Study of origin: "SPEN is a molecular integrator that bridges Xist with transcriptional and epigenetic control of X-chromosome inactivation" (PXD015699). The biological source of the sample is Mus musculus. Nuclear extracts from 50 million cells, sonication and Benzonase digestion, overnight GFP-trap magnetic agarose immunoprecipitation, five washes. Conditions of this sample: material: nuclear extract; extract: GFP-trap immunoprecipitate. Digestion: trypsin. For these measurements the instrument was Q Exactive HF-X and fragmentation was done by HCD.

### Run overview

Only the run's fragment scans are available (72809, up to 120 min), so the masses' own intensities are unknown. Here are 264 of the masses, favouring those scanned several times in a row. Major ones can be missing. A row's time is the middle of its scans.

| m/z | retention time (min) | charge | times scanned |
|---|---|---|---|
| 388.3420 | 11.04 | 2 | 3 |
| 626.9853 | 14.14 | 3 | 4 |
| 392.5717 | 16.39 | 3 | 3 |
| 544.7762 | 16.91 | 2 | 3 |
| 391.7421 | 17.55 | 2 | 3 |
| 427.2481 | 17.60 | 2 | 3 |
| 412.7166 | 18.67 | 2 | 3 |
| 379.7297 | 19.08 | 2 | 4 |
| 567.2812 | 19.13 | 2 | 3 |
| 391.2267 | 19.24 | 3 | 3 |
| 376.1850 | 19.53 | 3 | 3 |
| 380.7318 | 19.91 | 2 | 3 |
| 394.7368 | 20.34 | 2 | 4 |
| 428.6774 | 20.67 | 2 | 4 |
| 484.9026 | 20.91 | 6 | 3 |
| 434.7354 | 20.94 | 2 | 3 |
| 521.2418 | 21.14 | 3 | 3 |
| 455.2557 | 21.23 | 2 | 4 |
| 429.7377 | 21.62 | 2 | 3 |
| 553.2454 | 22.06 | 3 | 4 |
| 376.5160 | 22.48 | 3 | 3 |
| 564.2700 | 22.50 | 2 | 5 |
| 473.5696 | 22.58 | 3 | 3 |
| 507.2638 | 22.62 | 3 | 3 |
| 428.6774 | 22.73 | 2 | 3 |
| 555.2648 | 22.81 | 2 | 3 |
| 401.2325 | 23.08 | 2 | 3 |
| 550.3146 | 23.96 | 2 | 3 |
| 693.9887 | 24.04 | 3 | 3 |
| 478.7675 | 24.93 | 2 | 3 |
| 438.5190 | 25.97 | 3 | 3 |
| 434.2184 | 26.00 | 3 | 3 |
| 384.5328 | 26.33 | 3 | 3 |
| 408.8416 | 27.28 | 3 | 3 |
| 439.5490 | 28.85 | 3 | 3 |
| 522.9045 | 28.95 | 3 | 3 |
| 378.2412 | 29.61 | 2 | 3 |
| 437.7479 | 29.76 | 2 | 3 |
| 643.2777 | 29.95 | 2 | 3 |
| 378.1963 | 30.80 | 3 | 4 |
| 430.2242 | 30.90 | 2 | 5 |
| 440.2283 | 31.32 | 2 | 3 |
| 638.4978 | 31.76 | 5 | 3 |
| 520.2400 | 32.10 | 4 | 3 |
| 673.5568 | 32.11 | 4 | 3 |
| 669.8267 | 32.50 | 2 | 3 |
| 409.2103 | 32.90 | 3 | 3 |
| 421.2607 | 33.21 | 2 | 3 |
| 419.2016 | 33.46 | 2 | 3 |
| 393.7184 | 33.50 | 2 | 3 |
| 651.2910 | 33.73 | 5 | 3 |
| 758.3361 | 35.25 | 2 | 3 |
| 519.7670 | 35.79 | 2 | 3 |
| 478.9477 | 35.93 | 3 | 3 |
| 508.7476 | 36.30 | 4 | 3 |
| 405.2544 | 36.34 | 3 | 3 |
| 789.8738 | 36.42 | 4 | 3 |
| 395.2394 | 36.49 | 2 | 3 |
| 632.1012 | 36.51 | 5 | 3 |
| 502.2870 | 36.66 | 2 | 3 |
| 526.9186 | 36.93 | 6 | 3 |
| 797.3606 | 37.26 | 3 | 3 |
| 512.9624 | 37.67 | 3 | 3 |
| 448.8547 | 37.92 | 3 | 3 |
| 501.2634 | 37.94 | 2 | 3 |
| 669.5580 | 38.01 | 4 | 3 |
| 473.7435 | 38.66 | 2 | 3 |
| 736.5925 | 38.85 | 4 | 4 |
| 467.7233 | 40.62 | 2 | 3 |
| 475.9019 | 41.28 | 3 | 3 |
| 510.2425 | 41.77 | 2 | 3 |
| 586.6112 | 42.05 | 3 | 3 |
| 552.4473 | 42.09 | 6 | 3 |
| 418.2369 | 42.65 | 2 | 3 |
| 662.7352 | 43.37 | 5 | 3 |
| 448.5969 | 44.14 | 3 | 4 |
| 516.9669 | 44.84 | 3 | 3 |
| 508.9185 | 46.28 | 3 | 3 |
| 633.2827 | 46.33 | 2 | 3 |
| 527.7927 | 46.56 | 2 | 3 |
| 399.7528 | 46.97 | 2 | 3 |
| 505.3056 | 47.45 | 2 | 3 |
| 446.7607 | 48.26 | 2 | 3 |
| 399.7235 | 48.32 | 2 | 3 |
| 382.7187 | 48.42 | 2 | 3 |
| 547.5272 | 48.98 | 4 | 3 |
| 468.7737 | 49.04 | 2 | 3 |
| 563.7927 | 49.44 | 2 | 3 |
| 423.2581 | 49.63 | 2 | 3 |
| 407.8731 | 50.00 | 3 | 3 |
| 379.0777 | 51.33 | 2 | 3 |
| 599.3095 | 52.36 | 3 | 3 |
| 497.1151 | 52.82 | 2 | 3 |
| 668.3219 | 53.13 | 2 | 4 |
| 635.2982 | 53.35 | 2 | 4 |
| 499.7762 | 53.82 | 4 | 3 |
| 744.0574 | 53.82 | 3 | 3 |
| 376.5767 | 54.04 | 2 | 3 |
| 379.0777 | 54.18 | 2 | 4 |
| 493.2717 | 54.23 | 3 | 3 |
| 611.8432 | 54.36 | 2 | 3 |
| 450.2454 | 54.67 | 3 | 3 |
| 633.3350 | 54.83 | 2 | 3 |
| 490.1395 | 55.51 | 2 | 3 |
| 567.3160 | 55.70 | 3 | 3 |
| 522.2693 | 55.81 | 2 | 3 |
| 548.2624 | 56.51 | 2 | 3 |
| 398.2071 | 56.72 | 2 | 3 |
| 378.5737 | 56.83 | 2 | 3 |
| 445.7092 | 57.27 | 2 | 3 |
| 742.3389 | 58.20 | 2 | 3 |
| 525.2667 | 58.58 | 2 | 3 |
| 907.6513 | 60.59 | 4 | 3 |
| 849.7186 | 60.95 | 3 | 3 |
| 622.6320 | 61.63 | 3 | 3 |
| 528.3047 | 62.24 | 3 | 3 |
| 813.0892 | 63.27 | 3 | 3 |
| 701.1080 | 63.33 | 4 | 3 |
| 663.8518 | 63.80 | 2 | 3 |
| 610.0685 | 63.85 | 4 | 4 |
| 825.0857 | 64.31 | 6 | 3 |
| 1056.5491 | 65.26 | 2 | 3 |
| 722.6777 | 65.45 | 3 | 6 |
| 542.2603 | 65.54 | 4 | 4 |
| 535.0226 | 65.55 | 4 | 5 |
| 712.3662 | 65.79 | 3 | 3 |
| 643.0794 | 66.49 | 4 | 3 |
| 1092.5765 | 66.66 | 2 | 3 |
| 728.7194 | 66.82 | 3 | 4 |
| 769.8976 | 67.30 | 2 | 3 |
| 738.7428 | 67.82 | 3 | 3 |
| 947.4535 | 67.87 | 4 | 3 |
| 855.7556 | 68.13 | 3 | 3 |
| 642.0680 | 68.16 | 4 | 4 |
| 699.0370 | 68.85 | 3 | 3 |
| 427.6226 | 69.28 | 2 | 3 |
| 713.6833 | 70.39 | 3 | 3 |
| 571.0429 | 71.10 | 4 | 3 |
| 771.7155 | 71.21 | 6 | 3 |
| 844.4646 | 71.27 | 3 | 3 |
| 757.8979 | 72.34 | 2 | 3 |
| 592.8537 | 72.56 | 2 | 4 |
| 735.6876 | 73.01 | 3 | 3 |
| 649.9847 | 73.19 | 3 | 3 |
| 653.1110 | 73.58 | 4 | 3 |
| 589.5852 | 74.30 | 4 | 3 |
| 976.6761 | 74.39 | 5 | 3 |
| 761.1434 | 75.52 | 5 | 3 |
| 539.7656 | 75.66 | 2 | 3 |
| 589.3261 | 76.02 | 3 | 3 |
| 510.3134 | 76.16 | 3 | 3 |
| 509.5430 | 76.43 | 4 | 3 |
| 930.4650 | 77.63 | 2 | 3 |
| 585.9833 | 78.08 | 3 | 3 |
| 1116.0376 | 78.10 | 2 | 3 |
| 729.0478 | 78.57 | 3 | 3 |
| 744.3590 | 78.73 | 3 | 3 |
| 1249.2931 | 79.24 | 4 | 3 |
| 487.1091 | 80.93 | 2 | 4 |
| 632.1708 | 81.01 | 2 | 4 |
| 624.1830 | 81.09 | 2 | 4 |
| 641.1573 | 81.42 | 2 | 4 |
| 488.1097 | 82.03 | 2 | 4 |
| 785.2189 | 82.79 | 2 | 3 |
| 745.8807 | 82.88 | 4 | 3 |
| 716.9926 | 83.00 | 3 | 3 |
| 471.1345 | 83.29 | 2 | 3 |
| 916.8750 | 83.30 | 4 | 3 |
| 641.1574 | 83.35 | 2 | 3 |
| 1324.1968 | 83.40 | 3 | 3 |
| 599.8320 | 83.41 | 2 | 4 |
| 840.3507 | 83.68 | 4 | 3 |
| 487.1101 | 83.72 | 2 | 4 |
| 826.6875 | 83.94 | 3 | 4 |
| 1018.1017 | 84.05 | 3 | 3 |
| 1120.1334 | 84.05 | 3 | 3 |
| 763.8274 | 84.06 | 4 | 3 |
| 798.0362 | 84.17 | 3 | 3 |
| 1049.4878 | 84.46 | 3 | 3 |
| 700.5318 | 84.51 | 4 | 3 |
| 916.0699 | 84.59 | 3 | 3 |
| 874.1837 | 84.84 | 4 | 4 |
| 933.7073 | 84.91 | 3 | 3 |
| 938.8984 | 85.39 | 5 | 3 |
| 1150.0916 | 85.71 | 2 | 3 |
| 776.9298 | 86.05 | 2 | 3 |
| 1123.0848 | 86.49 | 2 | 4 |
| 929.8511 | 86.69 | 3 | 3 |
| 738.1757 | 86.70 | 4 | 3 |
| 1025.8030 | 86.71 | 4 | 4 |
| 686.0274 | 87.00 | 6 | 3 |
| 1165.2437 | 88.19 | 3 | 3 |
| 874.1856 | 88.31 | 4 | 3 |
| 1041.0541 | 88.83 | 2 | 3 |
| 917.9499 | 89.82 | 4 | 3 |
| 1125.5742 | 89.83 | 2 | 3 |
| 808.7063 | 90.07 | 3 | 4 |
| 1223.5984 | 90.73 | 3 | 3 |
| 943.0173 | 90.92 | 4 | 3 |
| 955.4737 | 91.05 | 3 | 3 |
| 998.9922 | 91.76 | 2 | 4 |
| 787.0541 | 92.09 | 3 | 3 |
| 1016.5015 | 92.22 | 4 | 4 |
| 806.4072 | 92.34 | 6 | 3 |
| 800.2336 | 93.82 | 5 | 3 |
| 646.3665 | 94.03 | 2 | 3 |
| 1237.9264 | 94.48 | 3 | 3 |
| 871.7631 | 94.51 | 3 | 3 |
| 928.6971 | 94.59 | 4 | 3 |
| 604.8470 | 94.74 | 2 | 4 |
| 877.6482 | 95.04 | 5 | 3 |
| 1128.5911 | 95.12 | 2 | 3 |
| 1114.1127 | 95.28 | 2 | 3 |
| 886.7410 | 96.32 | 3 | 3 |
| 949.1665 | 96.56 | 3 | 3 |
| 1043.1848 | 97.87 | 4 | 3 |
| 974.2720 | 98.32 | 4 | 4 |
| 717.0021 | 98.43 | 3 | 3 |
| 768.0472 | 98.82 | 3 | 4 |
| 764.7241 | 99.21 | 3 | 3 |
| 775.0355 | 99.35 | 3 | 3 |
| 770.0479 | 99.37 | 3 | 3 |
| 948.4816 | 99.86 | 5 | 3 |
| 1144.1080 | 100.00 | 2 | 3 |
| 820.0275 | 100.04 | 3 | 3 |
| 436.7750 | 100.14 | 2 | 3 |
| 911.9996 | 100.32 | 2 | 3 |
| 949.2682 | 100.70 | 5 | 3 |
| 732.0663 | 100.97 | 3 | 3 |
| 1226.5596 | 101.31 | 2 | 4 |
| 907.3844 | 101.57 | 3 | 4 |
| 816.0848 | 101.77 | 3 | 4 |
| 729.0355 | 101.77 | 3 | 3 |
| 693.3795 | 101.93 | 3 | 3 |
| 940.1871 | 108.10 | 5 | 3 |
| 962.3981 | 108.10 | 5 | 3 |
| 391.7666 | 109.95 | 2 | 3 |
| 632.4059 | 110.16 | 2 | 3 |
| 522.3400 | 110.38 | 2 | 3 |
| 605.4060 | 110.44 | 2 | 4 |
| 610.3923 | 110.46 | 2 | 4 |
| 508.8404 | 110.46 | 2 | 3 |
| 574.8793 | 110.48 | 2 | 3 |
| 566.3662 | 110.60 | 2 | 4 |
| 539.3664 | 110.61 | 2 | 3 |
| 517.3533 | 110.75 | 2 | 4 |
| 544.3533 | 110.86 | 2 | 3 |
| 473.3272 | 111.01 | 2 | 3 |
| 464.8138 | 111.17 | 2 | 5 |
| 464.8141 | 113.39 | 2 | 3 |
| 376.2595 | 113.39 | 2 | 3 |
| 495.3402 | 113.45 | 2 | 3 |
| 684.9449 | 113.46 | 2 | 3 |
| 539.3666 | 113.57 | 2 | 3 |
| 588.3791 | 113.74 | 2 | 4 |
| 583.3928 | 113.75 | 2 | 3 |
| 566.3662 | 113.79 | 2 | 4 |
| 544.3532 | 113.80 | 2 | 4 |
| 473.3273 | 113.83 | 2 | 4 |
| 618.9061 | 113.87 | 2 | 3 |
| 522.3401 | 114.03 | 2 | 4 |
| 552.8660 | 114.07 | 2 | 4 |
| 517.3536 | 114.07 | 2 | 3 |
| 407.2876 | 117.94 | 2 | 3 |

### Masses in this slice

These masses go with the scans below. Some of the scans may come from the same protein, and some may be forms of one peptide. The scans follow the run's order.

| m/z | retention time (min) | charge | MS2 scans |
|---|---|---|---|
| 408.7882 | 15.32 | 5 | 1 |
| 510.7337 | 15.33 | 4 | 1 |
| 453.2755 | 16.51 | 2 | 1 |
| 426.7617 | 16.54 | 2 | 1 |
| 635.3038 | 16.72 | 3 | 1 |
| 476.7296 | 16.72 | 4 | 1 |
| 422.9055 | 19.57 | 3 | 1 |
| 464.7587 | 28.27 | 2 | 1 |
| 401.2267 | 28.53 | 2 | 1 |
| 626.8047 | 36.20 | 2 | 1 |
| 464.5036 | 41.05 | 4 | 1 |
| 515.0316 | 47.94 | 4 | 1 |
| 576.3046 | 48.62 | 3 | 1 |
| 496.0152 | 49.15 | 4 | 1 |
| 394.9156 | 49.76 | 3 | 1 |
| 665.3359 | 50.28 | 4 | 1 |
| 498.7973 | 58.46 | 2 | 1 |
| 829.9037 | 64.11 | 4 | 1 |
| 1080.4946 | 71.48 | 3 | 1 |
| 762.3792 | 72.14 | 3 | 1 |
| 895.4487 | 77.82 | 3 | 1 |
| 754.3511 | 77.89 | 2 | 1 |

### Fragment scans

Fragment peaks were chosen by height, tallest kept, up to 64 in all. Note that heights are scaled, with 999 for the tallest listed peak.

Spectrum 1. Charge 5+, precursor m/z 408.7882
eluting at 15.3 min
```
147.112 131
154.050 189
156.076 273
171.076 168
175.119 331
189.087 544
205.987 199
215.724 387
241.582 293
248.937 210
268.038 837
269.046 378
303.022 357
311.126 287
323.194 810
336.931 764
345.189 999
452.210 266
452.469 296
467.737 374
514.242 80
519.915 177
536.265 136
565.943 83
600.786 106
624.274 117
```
First choice: SEEHNDKEHSSDKGRER
ID confidence: 90%
What each peak is: 175.119 y1; 323.194 y5^2; 467.737 y8^2; 536.265 y9^2; 600.786 y10^2; 519.915 y13^3; 189.087 a2

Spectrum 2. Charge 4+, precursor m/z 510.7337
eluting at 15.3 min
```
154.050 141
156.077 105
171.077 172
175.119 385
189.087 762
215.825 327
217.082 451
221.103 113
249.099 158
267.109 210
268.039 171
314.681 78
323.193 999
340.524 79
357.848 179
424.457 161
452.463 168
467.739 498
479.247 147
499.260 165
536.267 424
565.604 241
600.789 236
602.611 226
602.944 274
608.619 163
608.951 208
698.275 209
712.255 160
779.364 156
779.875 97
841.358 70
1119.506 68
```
Same neutral mass as scan 1, at another charge and at about the same time. The peaks in common include that scan's y1, y5^2, y8^2, y9^2 and y10^2.
First choice: SEEHNDKEHSSDKGRER
ID confidence: 99%
What each peak is: 175.119 y1; 323.193 y5^2; 467.739 y8^2; 536.267 y9^2; 357.848 y9^3; 600.789 y10^2; 565.604 y14^3; 424.457 y14^4; 608.619 y15^3; 217.082 b2; 712.255 b6; 698.275 b12^2; 314.681 y5-NH3^2; 189.087 a2; 249.099 internal EH-H2O; 267.109 internal EH; 608.951 y15^3+i

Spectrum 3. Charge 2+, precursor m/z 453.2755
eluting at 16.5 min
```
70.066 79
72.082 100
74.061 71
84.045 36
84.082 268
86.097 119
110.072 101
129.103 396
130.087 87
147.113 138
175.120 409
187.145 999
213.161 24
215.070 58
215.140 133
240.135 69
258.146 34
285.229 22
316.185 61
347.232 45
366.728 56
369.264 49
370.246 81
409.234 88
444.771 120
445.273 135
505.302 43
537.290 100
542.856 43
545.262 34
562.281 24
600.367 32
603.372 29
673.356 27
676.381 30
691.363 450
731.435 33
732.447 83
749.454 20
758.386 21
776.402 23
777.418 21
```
First choice: VLRPHQR
ID confidence: 90%
What each peak is: 175.120 y1; 537.290 y4; 213.161 b2; 369.264 b3; 603.372 b5; 731.435 b6; 70.066 imm. P; 72.082 imm. V; 84.045 imm. Q-NH3; 86.097 imm. L/I; 110.072 imm. H

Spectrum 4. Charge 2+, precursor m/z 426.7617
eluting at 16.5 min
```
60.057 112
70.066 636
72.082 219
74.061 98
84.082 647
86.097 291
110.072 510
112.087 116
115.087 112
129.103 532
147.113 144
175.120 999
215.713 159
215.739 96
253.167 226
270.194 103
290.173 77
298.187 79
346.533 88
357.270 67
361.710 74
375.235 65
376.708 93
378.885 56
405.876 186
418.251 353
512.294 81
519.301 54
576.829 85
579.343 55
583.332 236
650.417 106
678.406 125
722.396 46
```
First choice: LRAHTVR
ID confidence: 99%
What each peak is: 175.120 y1; 375.235 y3; 512.294 y4; 583.332 y5; 270.194 b2; 579.343 b5; 290.173 b5^2; 678.406 b6; 361.710 y6-NH3^2; 253.167 b2-NH3; 418.251 precursor-NH3^2; 72.082 imm. V; 74.061 imm. T; 86.097 imm. L/I; 110.072 imm. H; 112.087 imm. R-NH3

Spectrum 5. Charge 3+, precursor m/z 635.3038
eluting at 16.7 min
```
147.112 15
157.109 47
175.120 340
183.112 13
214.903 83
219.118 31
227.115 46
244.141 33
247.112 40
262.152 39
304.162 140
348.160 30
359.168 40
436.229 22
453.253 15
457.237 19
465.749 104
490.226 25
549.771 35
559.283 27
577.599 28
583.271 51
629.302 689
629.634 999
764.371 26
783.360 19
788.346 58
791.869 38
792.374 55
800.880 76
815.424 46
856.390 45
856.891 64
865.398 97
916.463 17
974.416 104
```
First choice: SRDAAASEADRQRGEER
ID confidence: 90%
What each peak is: 175.120 y1; 304.162 y2; 490.226 y4; 465.749 y7^2; 244.141 b2; 359.168 b3; 974.416 b10; 800.880 b15^2; 865.398 b16^2; 157.109 y1-H2O; 457.237 y7-NH3^2; 549.771 y9-H2O^2; 764.371 y14-H2O^2; 227.115 b2-NH3; 791.869 b15-H2O^2; 856.390 b16-H2O^2; 856.891 b16-NH3^2; 629.302 precursor-H2O^3; 629.634 precursor-NH3^3; 792.374 b15-H2O^2+i

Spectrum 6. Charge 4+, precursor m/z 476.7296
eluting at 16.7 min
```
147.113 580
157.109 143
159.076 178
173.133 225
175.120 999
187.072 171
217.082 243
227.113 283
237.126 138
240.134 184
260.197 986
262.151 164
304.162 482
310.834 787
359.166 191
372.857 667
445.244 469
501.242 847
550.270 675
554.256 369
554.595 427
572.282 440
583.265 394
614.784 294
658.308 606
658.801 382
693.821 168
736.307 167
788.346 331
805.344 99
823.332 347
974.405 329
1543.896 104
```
The same neutral mass as scan 5, at another charge and at about the same time. The peaks in common include that scan's b3, b10, y1 and y2.
First choice: SRDAAASEADRQRGEER
ID confidence: 99%
What each peak is: 175.120 y1; 304.162 y2; 310.834 y7^3; 372.857 y9^3; 554.256 y15^3; 359.166 b3; 501.242 b5; 572.282 b6; 788.346 b8; 974.405 b10; 157.109 y1-H2O; 550.270 y9-NH3^2; 614.784 y10-NH3^2; 658.308 y11-NH3^2; 693.821 y12-NH3^2; 227.113 b2-NH3; 159.076 internal AS; 187.072 internal DA; 217.082 internal SE; 554.595 y15^3+i

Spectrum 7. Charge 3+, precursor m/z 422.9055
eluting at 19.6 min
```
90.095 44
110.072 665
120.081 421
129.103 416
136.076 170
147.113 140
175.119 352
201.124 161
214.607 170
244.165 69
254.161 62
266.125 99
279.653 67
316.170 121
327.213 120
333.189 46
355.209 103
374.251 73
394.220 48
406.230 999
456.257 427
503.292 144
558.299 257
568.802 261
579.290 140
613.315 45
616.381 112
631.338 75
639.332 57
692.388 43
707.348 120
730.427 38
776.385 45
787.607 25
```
First choice: LGREPRPQASR
ID confidence: 99%
What each peak is: 175.119 y1; 333.189 y3; 558.299 y5; 279.653 y5^2; 406.230 y7^2; 327.213 b3; 456.257 b4; 355.209 b6^2; 568.802 y10-NH3^2; 692.388 b6-NH3; 254.161 internal PR

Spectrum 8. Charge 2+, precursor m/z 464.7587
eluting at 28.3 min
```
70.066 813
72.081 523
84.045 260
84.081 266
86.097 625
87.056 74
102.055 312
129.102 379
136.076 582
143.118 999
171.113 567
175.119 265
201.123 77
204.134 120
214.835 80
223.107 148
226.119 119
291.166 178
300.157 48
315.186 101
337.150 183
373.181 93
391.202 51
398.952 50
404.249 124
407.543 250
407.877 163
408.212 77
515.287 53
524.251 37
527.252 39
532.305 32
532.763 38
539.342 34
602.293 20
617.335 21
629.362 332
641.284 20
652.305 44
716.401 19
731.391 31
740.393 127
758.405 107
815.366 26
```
First choice: AVEPQLSGK
ID confidence: 99%
What each peak is: 204.134 y2; 291.166 y3; 404.249 y4; 532.305 y5; 629.362 y6; 315.186 y6^2; 758.405 y7; 171.113 b2; 300.157 b3; 129.102 y1-H2O; 515.287 y5-NH3; 740.393 y7-H2O; 143.118 a2; 201.123 internal LS; 226.119 internal PQ; 70.066 imm. P; 72.081 imm. V; 84.045 imm. E-H2O; 84.081 imm. K-NH3; 86.097 imm. L/I; 102.055 imm. E

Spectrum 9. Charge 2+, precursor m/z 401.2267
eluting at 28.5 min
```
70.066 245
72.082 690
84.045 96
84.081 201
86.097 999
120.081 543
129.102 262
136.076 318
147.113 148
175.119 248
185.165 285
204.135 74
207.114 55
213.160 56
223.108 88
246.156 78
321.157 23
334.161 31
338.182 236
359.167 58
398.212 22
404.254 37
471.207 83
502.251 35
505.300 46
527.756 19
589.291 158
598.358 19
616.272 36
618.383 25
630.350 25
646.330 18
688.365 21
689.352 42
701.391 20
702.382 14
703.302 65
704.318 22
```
First choice: LVDEVAR
ID confidence: 90%
What each peak is: 175.119 y1; 246.156 y2; 589.291 y5; 688.365 y6; 213.160 b2; 185.165 a2; 72.082 imm. V; 84.045 imm. E-H2O; 86.097 imm. L/I

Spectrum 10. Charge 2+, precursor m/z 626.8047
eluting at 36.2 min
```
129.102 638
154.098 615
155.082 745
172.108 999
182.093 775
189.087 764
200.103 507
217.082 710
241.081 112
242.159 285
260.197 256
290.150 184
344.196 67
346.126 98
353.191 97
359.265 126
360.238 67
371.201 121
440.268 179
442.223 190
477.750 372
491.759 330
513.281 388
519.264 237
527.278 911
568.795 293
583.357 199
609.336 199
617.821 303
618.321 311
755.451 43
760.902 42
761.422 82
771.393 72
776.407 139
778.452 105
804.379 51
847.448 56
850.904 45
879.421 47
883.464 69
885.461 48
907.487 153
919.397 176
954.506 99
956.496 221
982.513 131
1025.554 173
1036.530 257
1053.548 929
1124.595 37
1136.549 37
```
First choice: SEEEQQYVIK
ID confidence: 99%
What each peak is: 260.197 y2; 359.265 y3; 778.452 y6; 907.487 y7; 1036.530 y8; 217.082 b2; 346.126 b3; 129.102 y1-H2O; 761.422 y6-NH3; 189.087 a2

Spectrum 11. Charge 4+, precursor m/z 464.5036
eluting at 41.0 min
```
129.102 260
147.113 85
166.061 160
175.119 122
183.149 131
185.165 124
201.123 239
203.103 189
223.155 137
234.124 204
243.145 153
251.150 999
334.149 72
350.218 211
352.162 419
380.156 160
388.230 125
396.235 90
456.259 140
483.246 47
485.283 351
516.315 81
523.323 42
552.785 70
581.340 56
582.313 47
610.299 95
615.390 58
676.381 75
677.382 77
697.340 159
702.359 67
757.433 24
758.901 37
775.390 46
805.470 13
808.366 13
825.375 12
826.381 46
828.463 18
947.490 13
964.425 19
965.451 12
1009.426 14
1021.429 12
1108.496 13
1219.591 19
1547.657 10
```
First choice: IQPLAIDGGSKDEIDRK
ID confidence: 90%
What each peak is: 147.113 y1; 775.390 y6; 552.785 y10^2; 1219.591 y11; 610.299 y11^2; 702.359 y13^2; 758.901 y14^2; 523.323 b5; 129.102 y1-H2O

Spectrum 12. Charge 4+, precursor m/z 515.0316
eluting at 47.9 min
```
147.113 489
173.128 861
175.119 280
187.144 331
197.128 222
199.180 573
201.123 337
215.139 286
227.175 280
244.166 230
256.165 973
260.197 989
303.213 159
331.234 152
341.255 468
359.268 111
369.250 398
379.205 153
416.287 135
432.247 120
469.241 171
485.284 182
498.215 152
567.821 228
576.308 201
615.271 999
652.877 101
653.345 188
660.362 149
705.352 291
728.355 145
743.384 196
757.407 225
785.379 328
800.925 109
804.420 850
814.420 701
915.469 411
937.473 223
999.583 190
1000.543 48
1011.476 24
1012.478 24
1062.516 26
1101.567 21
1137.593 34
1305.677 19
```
First choice: SILFKYPASLPDSHKEPK
ID confidence: 90%
What each peak is: 147.113 y1; 244.166 y2; 937.473 y8; 469.241 y8^2; 1137.593 y10; 1305.677 y12; 653.345 y12^2; 201.123 b2; 173.128 a2
Probably mixed in: REVDDLGPEVGDIK, 3+, precursor 514.60. Ions: 260.197 y2; 432.247 y4; 615.271 b5; 728.355 b6; 757.407 y7; 785.379 b7; 1011.476 b9

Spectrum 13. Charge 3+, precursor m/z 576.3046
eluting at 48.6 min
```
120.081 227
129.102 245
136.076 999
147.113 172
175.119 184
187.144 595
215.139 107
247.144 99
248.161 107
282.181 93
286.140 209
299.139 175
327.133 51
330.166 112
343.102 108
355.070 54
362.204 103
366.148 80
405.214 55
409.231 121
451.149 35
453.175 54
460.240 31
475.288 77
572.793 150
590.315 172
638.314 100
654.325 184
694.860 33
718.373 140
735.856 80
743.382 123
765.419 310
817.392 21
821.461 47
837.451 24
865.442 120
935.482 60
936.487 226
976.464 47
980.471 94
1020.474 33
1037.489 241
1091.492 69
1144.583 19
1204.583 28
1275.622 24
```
Relative to scan 11, the neutral mass is about 128.09 Da lighter. Moved by the same mass, divided by the ion's charge: scan 11's y11 to 1091.492 (y10 here), y13^2 to 638.314 (y12^2 here), y14^2 to 694.860 (y13^2 here).
First choice: IQPLAIDGGSKDEIDR
ID confidence: 90%
What each peak is: 175.119 y1; 976.464 y9; 1091.492 y10; 1204.583 y11; 1275.622 y12; 638.314 y12^2; 694.860 y13^2; 743.382 y14^2; 935.482 b10-NH3; 654.325 b13-NH3^2
Probably mixed in: LGDFQDLNTK, 2+, precursor 575.79. Ions: 147.113 y1; 248.161 y2; 286.140 b3; 362.204 y3; 475.288 y4; 590.315 y5; 718.373 y6; 865.442 y7; 980.471 y8; 1037.489 y9

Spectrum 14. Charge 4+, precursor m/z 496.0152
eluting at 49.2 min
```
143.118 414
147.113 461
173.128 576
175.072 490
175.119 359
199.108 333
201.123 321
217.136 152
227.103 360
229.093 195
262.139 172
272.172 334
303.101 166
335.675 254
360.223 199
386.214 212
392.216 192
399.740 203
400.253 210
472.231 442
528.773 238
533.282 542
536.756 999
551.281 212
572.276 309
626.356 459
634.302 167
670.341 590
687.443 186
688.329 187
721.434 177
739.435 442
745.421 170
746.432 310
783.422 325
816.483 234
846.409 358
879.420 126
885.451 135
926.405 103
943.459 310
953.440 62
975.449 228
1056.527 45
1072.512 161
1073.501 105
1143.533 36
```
First choice: GIKTPEIVAPESAHAAFDK
ID confidence: 99%
What each peak is: 147.113 y1; 262.139 y2; 551.281 y5; 688.329 y6; 846.409 y8; 975.449 y9; 1072.512 y10; 536.756 y10^2; 1143.533 y11; 572.276 y11^2; 400.253 b4; 626.356 b6; 739.435 b7; 670.341 y6-H2O; 335.675 y6-H2O^2; 721.434 b7-H2O; 143.118 a2; 199.108 internal TP; 227.103 internal PE

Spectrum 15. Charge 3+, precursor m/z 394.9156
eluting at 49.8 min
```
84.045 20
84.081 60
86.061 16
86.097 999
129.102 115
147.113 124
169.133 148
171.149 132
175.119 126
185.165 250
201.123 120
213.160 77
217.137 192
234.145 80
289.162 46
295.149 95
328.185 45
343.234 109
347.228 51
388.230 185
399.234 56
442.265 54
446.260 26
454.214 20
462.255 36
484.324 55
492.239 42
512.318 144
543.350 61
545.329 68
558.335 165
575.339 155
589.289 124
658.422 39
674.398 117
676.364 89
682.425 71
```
First choice: LRELIGIVNR
ID confidence: 99%
What each peak is: 175.119 y1; 289.162 y2; 388.230 y3; 558.335 y5; 399.234 b3; 512.318 b4; 682.425 b6; 484.324 a4; 185.165 internal IV-CO; 213.160 internal IV; 84.045 imm. E-H2O; 86.097 imm. L/I

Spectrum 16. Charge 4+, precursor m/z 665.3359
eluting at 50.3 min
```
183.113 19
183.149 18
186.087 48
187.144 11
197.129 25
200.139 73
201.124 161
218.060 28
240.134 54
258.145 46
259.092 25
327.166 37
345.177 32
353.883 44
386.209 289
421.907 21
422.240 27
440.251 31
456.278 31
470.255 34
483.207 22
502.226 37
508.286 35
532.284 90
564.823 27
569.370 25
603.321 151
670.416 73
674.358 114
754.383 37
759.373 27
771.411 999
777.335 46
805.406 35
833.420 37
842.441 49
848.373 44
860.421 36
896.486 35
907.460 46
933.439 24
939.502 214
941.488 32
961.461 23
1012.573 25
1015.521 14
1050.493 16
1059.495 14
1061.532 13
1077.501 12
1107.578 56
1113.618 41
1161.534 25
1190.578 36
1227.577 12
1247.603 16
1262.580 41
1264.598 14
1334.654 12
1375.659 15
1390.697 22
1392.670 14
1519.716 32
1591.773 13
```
First choice: SLGSLTSLHPNPGEGSGQPAPAAGTQAR
ID confidence: 90%
What each peak is: 532.284 y5; 603.321 y6; 674.358 y7; 771.411 y8; 386.209 y8^2; 842.441 y9; 939.502 y10; 470.255 y10^2; 201.124 b2; 258.145 b3; 345.177 b4; 896.486 b9; 1107.578 b11; 1390.697 b14; 1591.773 b17; 860.421 b18^2; 754.383 y8-NH3; 183.113 b2-H2O; 240.134 b3-H2O; 327.166 b4-H2O; 440.251 b5-H2O; 759.373 b16-NH3^2; 186.087 internal GQ

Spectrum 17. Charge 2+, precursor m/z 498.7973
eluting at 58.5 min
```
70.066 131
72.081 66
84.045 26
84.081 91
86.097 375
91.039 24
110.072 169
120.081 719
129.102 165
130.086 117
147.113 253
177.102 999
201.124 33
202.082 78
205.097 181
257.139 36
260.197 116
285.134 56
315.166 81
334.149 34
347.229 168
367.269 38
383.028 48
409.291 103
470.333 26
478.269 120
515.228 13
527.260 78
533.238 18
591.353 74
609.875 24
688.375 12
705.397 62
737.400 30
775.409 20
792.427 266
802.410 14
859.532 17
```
First choice: HFELPILK
ID confidence: 99%
What each peak is: 147.113 y1; 260.197 y2; 470.333 y4; 859.532 y7; 285.134 b2; 527.260 b4; 737.400 b6; 129.102 y1-H2O; 130.086 y1-NH3; 257.139 a2; 70.066 imm. P; 84.045 imm. E-H2O; 84.081 imm. K-NH3; 86.097 imm. L/I; 110.072 imm. H; 120.081 imm. F

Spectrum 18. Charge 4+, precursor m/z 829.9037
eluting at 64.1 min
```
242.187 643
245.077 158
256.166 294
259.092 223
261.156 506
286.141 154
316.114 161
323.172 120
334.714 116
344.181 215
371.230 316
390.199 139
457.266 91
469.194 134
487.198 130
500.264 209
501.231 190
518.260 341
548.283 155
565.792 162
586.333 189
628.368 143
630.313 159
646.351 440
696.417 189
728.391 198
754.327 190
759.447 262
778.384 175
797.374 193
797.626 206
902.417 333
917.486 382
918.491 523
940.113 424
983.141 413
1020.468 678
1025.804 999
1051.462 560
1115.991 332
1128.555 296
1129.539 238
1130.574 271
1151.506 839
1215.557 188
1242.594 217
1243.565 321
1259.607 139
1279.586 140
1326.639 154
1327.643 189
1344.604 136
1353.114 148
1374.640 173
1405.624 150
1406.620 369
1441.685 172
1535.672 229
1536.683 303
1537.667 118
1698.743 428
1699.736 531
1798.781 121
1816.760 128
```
First choice: LKEEIDLLNRDLDDMEDENEQLKQENK
ID confidence: 99%
What each peak is: 261.156 y2; 390.199 y3; 518.260 y4; 646.351 y5; 759.447 y6; 1130.574 y9; 565.792 y9^2; 1259.607 y10; 630.313 y10^2; 1374.640 y11; 1025.804 y25^3; 242.187 b2; 371.230 b3; 500.264 b4; 728.391 b6; 1215.557 b20^2; 1279.586 b21^2; 501.231 y4-NH3; 1242.594 y10-NH3; 1115.991 y18-H2O^2; 1020.468 b17-H2O^2

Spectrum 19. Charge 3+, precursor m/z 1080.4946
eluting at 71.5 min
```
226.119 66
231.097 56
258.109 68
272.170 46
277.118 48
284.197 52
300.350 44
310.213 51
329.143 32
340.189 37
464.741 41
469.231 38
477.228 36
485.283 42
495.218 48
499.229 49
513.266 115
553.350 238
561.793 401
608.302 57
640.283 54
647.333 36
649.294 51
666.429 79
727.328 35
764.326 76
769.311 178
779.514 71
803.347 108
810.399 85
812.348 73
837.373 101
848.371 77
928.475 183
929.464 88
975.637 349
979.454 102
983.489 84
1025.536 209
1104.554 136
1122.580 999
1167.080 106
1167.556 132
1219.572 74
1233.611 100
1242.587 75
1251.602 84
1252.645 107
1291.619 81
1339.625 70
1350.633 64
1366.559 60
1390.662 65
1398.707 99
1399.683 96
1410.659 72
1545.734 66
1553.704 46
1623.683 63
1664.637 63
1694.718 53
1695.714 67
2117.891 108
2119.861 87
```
First choice: TAHNDTEPIEEEQEAFFEPPPGQGDDVLK
ID confidence: 90%
What each peak is: 928.475 y9; 464.741 y9^2; 1025.536 y10; 513.266 y10^2; 1122.580 y11; 561.793 y11^2; 1398.707 y13; 769.311 b7; 979.454 b9; 1366.559 b12; 1623.683 b14; 812.348 b14^2; 1694.718 b15; 2117.891 b18; 1104.554 y11-H2O; 1233.611 y12-H2O; 1291.619 y23-H2O^2; 803.347 b14-H2O^2; 231.097 internal TE; 258.109 internal EQ; 277.118 internal FE; 329.143 internal QEA; 340.189 internal EPI; 469.231 internal EPIE; 1695.714 b15+i

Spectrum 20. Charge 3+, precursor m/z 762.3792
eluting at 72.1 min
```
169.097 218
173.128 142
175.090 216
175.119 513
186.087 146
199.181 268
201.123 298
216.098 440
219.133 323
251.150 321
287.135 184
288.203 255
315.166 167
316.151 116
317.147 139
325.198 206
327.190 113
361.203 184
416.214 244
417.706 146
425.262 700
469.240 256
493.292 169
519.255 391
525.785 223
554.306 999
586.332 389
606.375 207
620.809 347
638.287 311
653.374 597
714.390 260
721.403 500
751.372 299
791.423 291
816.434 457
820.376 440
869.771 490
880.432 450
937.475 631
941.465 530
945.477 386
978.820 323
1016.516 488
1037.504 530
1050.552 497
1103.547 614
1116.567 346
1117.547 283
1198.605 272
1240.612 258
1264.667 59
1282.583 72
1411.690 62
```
First choice: IHSGENLTNAMNATNALVTNTV
ID confidence: 90%
What each peak is: 219.133 y2; 251.150 b2; 638.287 b6; 751.372 b7; 1037.504 b10; 519.255 b10^2; 1282.583 b12; 820.376 b16^2; 201.123 y2-H2O; 315.166 y3-H2O; 316.151 y3-NH3; 416.214 y4-H2O; 417.706 b8-H2O^2; 287.135 internal TNA; 317.147 internal TNT

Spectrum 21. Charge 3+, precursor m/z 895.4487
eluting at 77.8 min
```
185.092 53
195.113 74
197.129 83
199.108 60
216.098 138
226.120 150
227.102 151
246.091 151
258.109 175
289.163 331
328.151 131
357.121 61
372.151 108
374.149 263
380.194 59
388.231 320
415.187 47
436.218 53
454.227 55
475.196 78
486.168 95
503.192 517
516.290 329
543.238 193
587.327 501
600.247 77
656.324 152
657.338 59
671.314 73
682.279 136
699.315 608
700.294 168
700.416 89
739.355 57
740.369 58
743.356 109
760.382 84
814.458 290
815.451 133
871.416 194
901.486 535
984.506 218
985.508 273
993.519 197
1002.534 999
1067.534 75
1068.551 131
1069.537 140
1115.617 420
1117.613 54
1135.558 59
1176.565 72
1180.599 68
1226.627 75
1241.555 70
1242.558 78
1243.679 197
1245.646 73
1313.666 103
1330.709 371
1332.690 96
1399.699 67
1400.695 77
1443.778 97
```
First choice: MNQEPVPETSQLSQLTSNLAQVNR
ID confidence: 99%
What each peak is: 289.163 y2; 388.231 y3; 516.290 y4; 587.327 y5; 700.416 y6; 814.458 y7; 901.486 y8; 1002.534 y9; 1115.617 y10; 1243.679 y11; 1330.709 y12; 993.519 y18^2; 246.091 b2; 374.149 b3; 503.192 b4; 600.247 b5; 699.315 b6; 1241.555 b11; 985.508 y9-NH3; 357.121 b3-NH3; 486.168 b4-NH3; 475.196 a4; 671.314 a6; 197.129 internal PV; 199.108 internal EP-CO; 216.098 internal SQ; 227.102 internal EP; 258.109 internal QE; 328.151 internal PET; 372.151 internal NQE; 454.227 internal QEPV; 543.238 internal PETSQ; 656.324 internal PETSQL; 1242.558 b11+i

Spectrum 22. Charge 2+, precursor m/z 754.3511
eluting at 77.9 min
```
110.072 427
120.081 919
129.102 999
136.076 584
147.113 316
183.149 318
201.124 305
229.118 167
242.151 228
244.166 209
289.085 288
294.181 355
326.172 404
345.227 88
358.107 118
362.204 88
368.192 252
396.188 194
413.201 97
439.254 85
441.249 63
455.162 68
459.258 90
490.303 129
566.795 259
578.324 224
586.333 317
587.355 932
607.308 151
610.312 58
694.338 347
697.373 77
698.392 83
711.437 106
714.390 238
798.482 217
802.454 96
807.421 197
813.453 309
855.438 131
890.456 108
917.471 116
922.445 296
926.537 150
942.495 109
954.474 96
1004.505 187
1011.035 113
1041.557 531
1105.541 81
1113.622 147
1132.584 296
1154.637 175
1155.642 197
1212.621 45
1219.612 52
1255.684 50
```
First choice: [Acetyl]-MDSPLDLSSSAASGK
ID confidence: 99%
What each peak is: 147.113 y1; 362.204 y4; 607.308 y7; 694.338 y8; 807.421 y9; 922.445 y10; 1132.584 y12; 566.795 y12^2; 1219.612 y13; 610.312 y13^2; 289.085 b2; 129.102 y1-H2O; 358.107 b3-H2O; 455.162 b4-H2O
Probably mixed in: VSLERLDLDLTSDSQPPVFK, 3+, precursor 753.73. Ions: 294.181 y2; 490.303 y4; 587.355 y5; 917.471 y8; 1004.505 y9; 1041.557 b9; 1154.637 b10; 1255.684 b11

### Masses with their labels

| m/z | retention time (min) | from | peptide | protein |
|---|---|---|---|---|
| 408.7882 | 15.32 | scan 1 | SEEHNDKEHSSDKGRER | Rsrc2 |
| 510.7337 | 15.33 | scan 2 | SEEHNDKEHSSDKGRER | Rsrc2 |
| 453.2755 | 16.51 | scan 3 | VLRPHQR | Rad54l |
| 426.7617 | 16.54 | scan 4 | LRAHTVR | Maz |
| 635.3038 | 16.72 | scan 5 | SRDAAASEADRQRGEER | Rad54l |
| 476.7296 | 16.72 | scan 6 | SRDAAASEADRQRGEER | Rad54l |
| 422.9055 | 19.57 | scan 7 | LGREPRPQASR | Zbtb2 |
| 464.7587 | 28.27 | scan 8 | AVEPQLSGK | Rad54l |
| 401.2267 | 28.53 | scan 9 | LVDEVAR | Haus6 |
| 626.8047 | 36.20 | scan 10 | SEEEQQYVIK | Znf451 |
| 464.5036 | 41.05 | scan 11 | IQPLAIDGGSKDEIDRK | Rad54l |
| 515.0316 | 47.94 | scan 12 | SILFKYPASLPDSHKEPK | Haus6 |
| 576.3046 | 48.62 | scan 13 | IQPLAIDGGSKDEIDR | Rad54l |
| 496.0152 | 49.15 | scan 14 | GIKTPEIVAPESAHAAFDK | Sgpl1 |
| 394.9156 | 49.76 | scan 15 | LRELIGIVNR | Rad54l |
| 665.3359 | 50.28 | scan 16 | SLGSLTSLHPNPGEGSGQPAPAAGTQAR | Znf219 |
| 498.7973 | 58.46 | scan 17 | HFELPILK | Rad54l |
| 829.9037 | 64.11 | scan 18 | LKEEIDLLNRDLDDMEDENEQLKQENK | Pawr |
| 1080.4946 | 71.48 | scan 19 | TAHNDTEPIEEEQEAFFEPPPGQGDDVLK | Znf143 |
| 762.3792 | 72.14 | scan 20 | IHSGENLTNAMNATNALVTNTV | Rex2 |
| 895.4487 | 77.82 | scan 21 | MNQEPVPETSQLSQLTSNLAQVNR | Zbtb2 |
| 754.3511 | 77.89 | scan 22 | [Acetyl]-MDSPLDLSSSAASGK | Tgif1 |

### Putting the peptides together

- Scans 3, 5, 6, 8, 11, 13, 15 and 17: 7 peptides of DNA repair and recombination protein RAD54-like (Rad54l, P70270). These scans cover residues 152-158, 238-254, 356-390 and 489-497 of its 747 residues.
- Scans 7 and 21: 2 peptides of Zinc finger and BTB domain containing 2 (Zbtb2, Q3V3W4). These scans cover residues 155-189 of its 514 residues.
- Scans 9 and 12: 2 peptides of HAUS augmin-like complex, subunit 6 (Haus6, Q6NV99). These scans cover residues 420-437 and 538-544 of its 933 residues.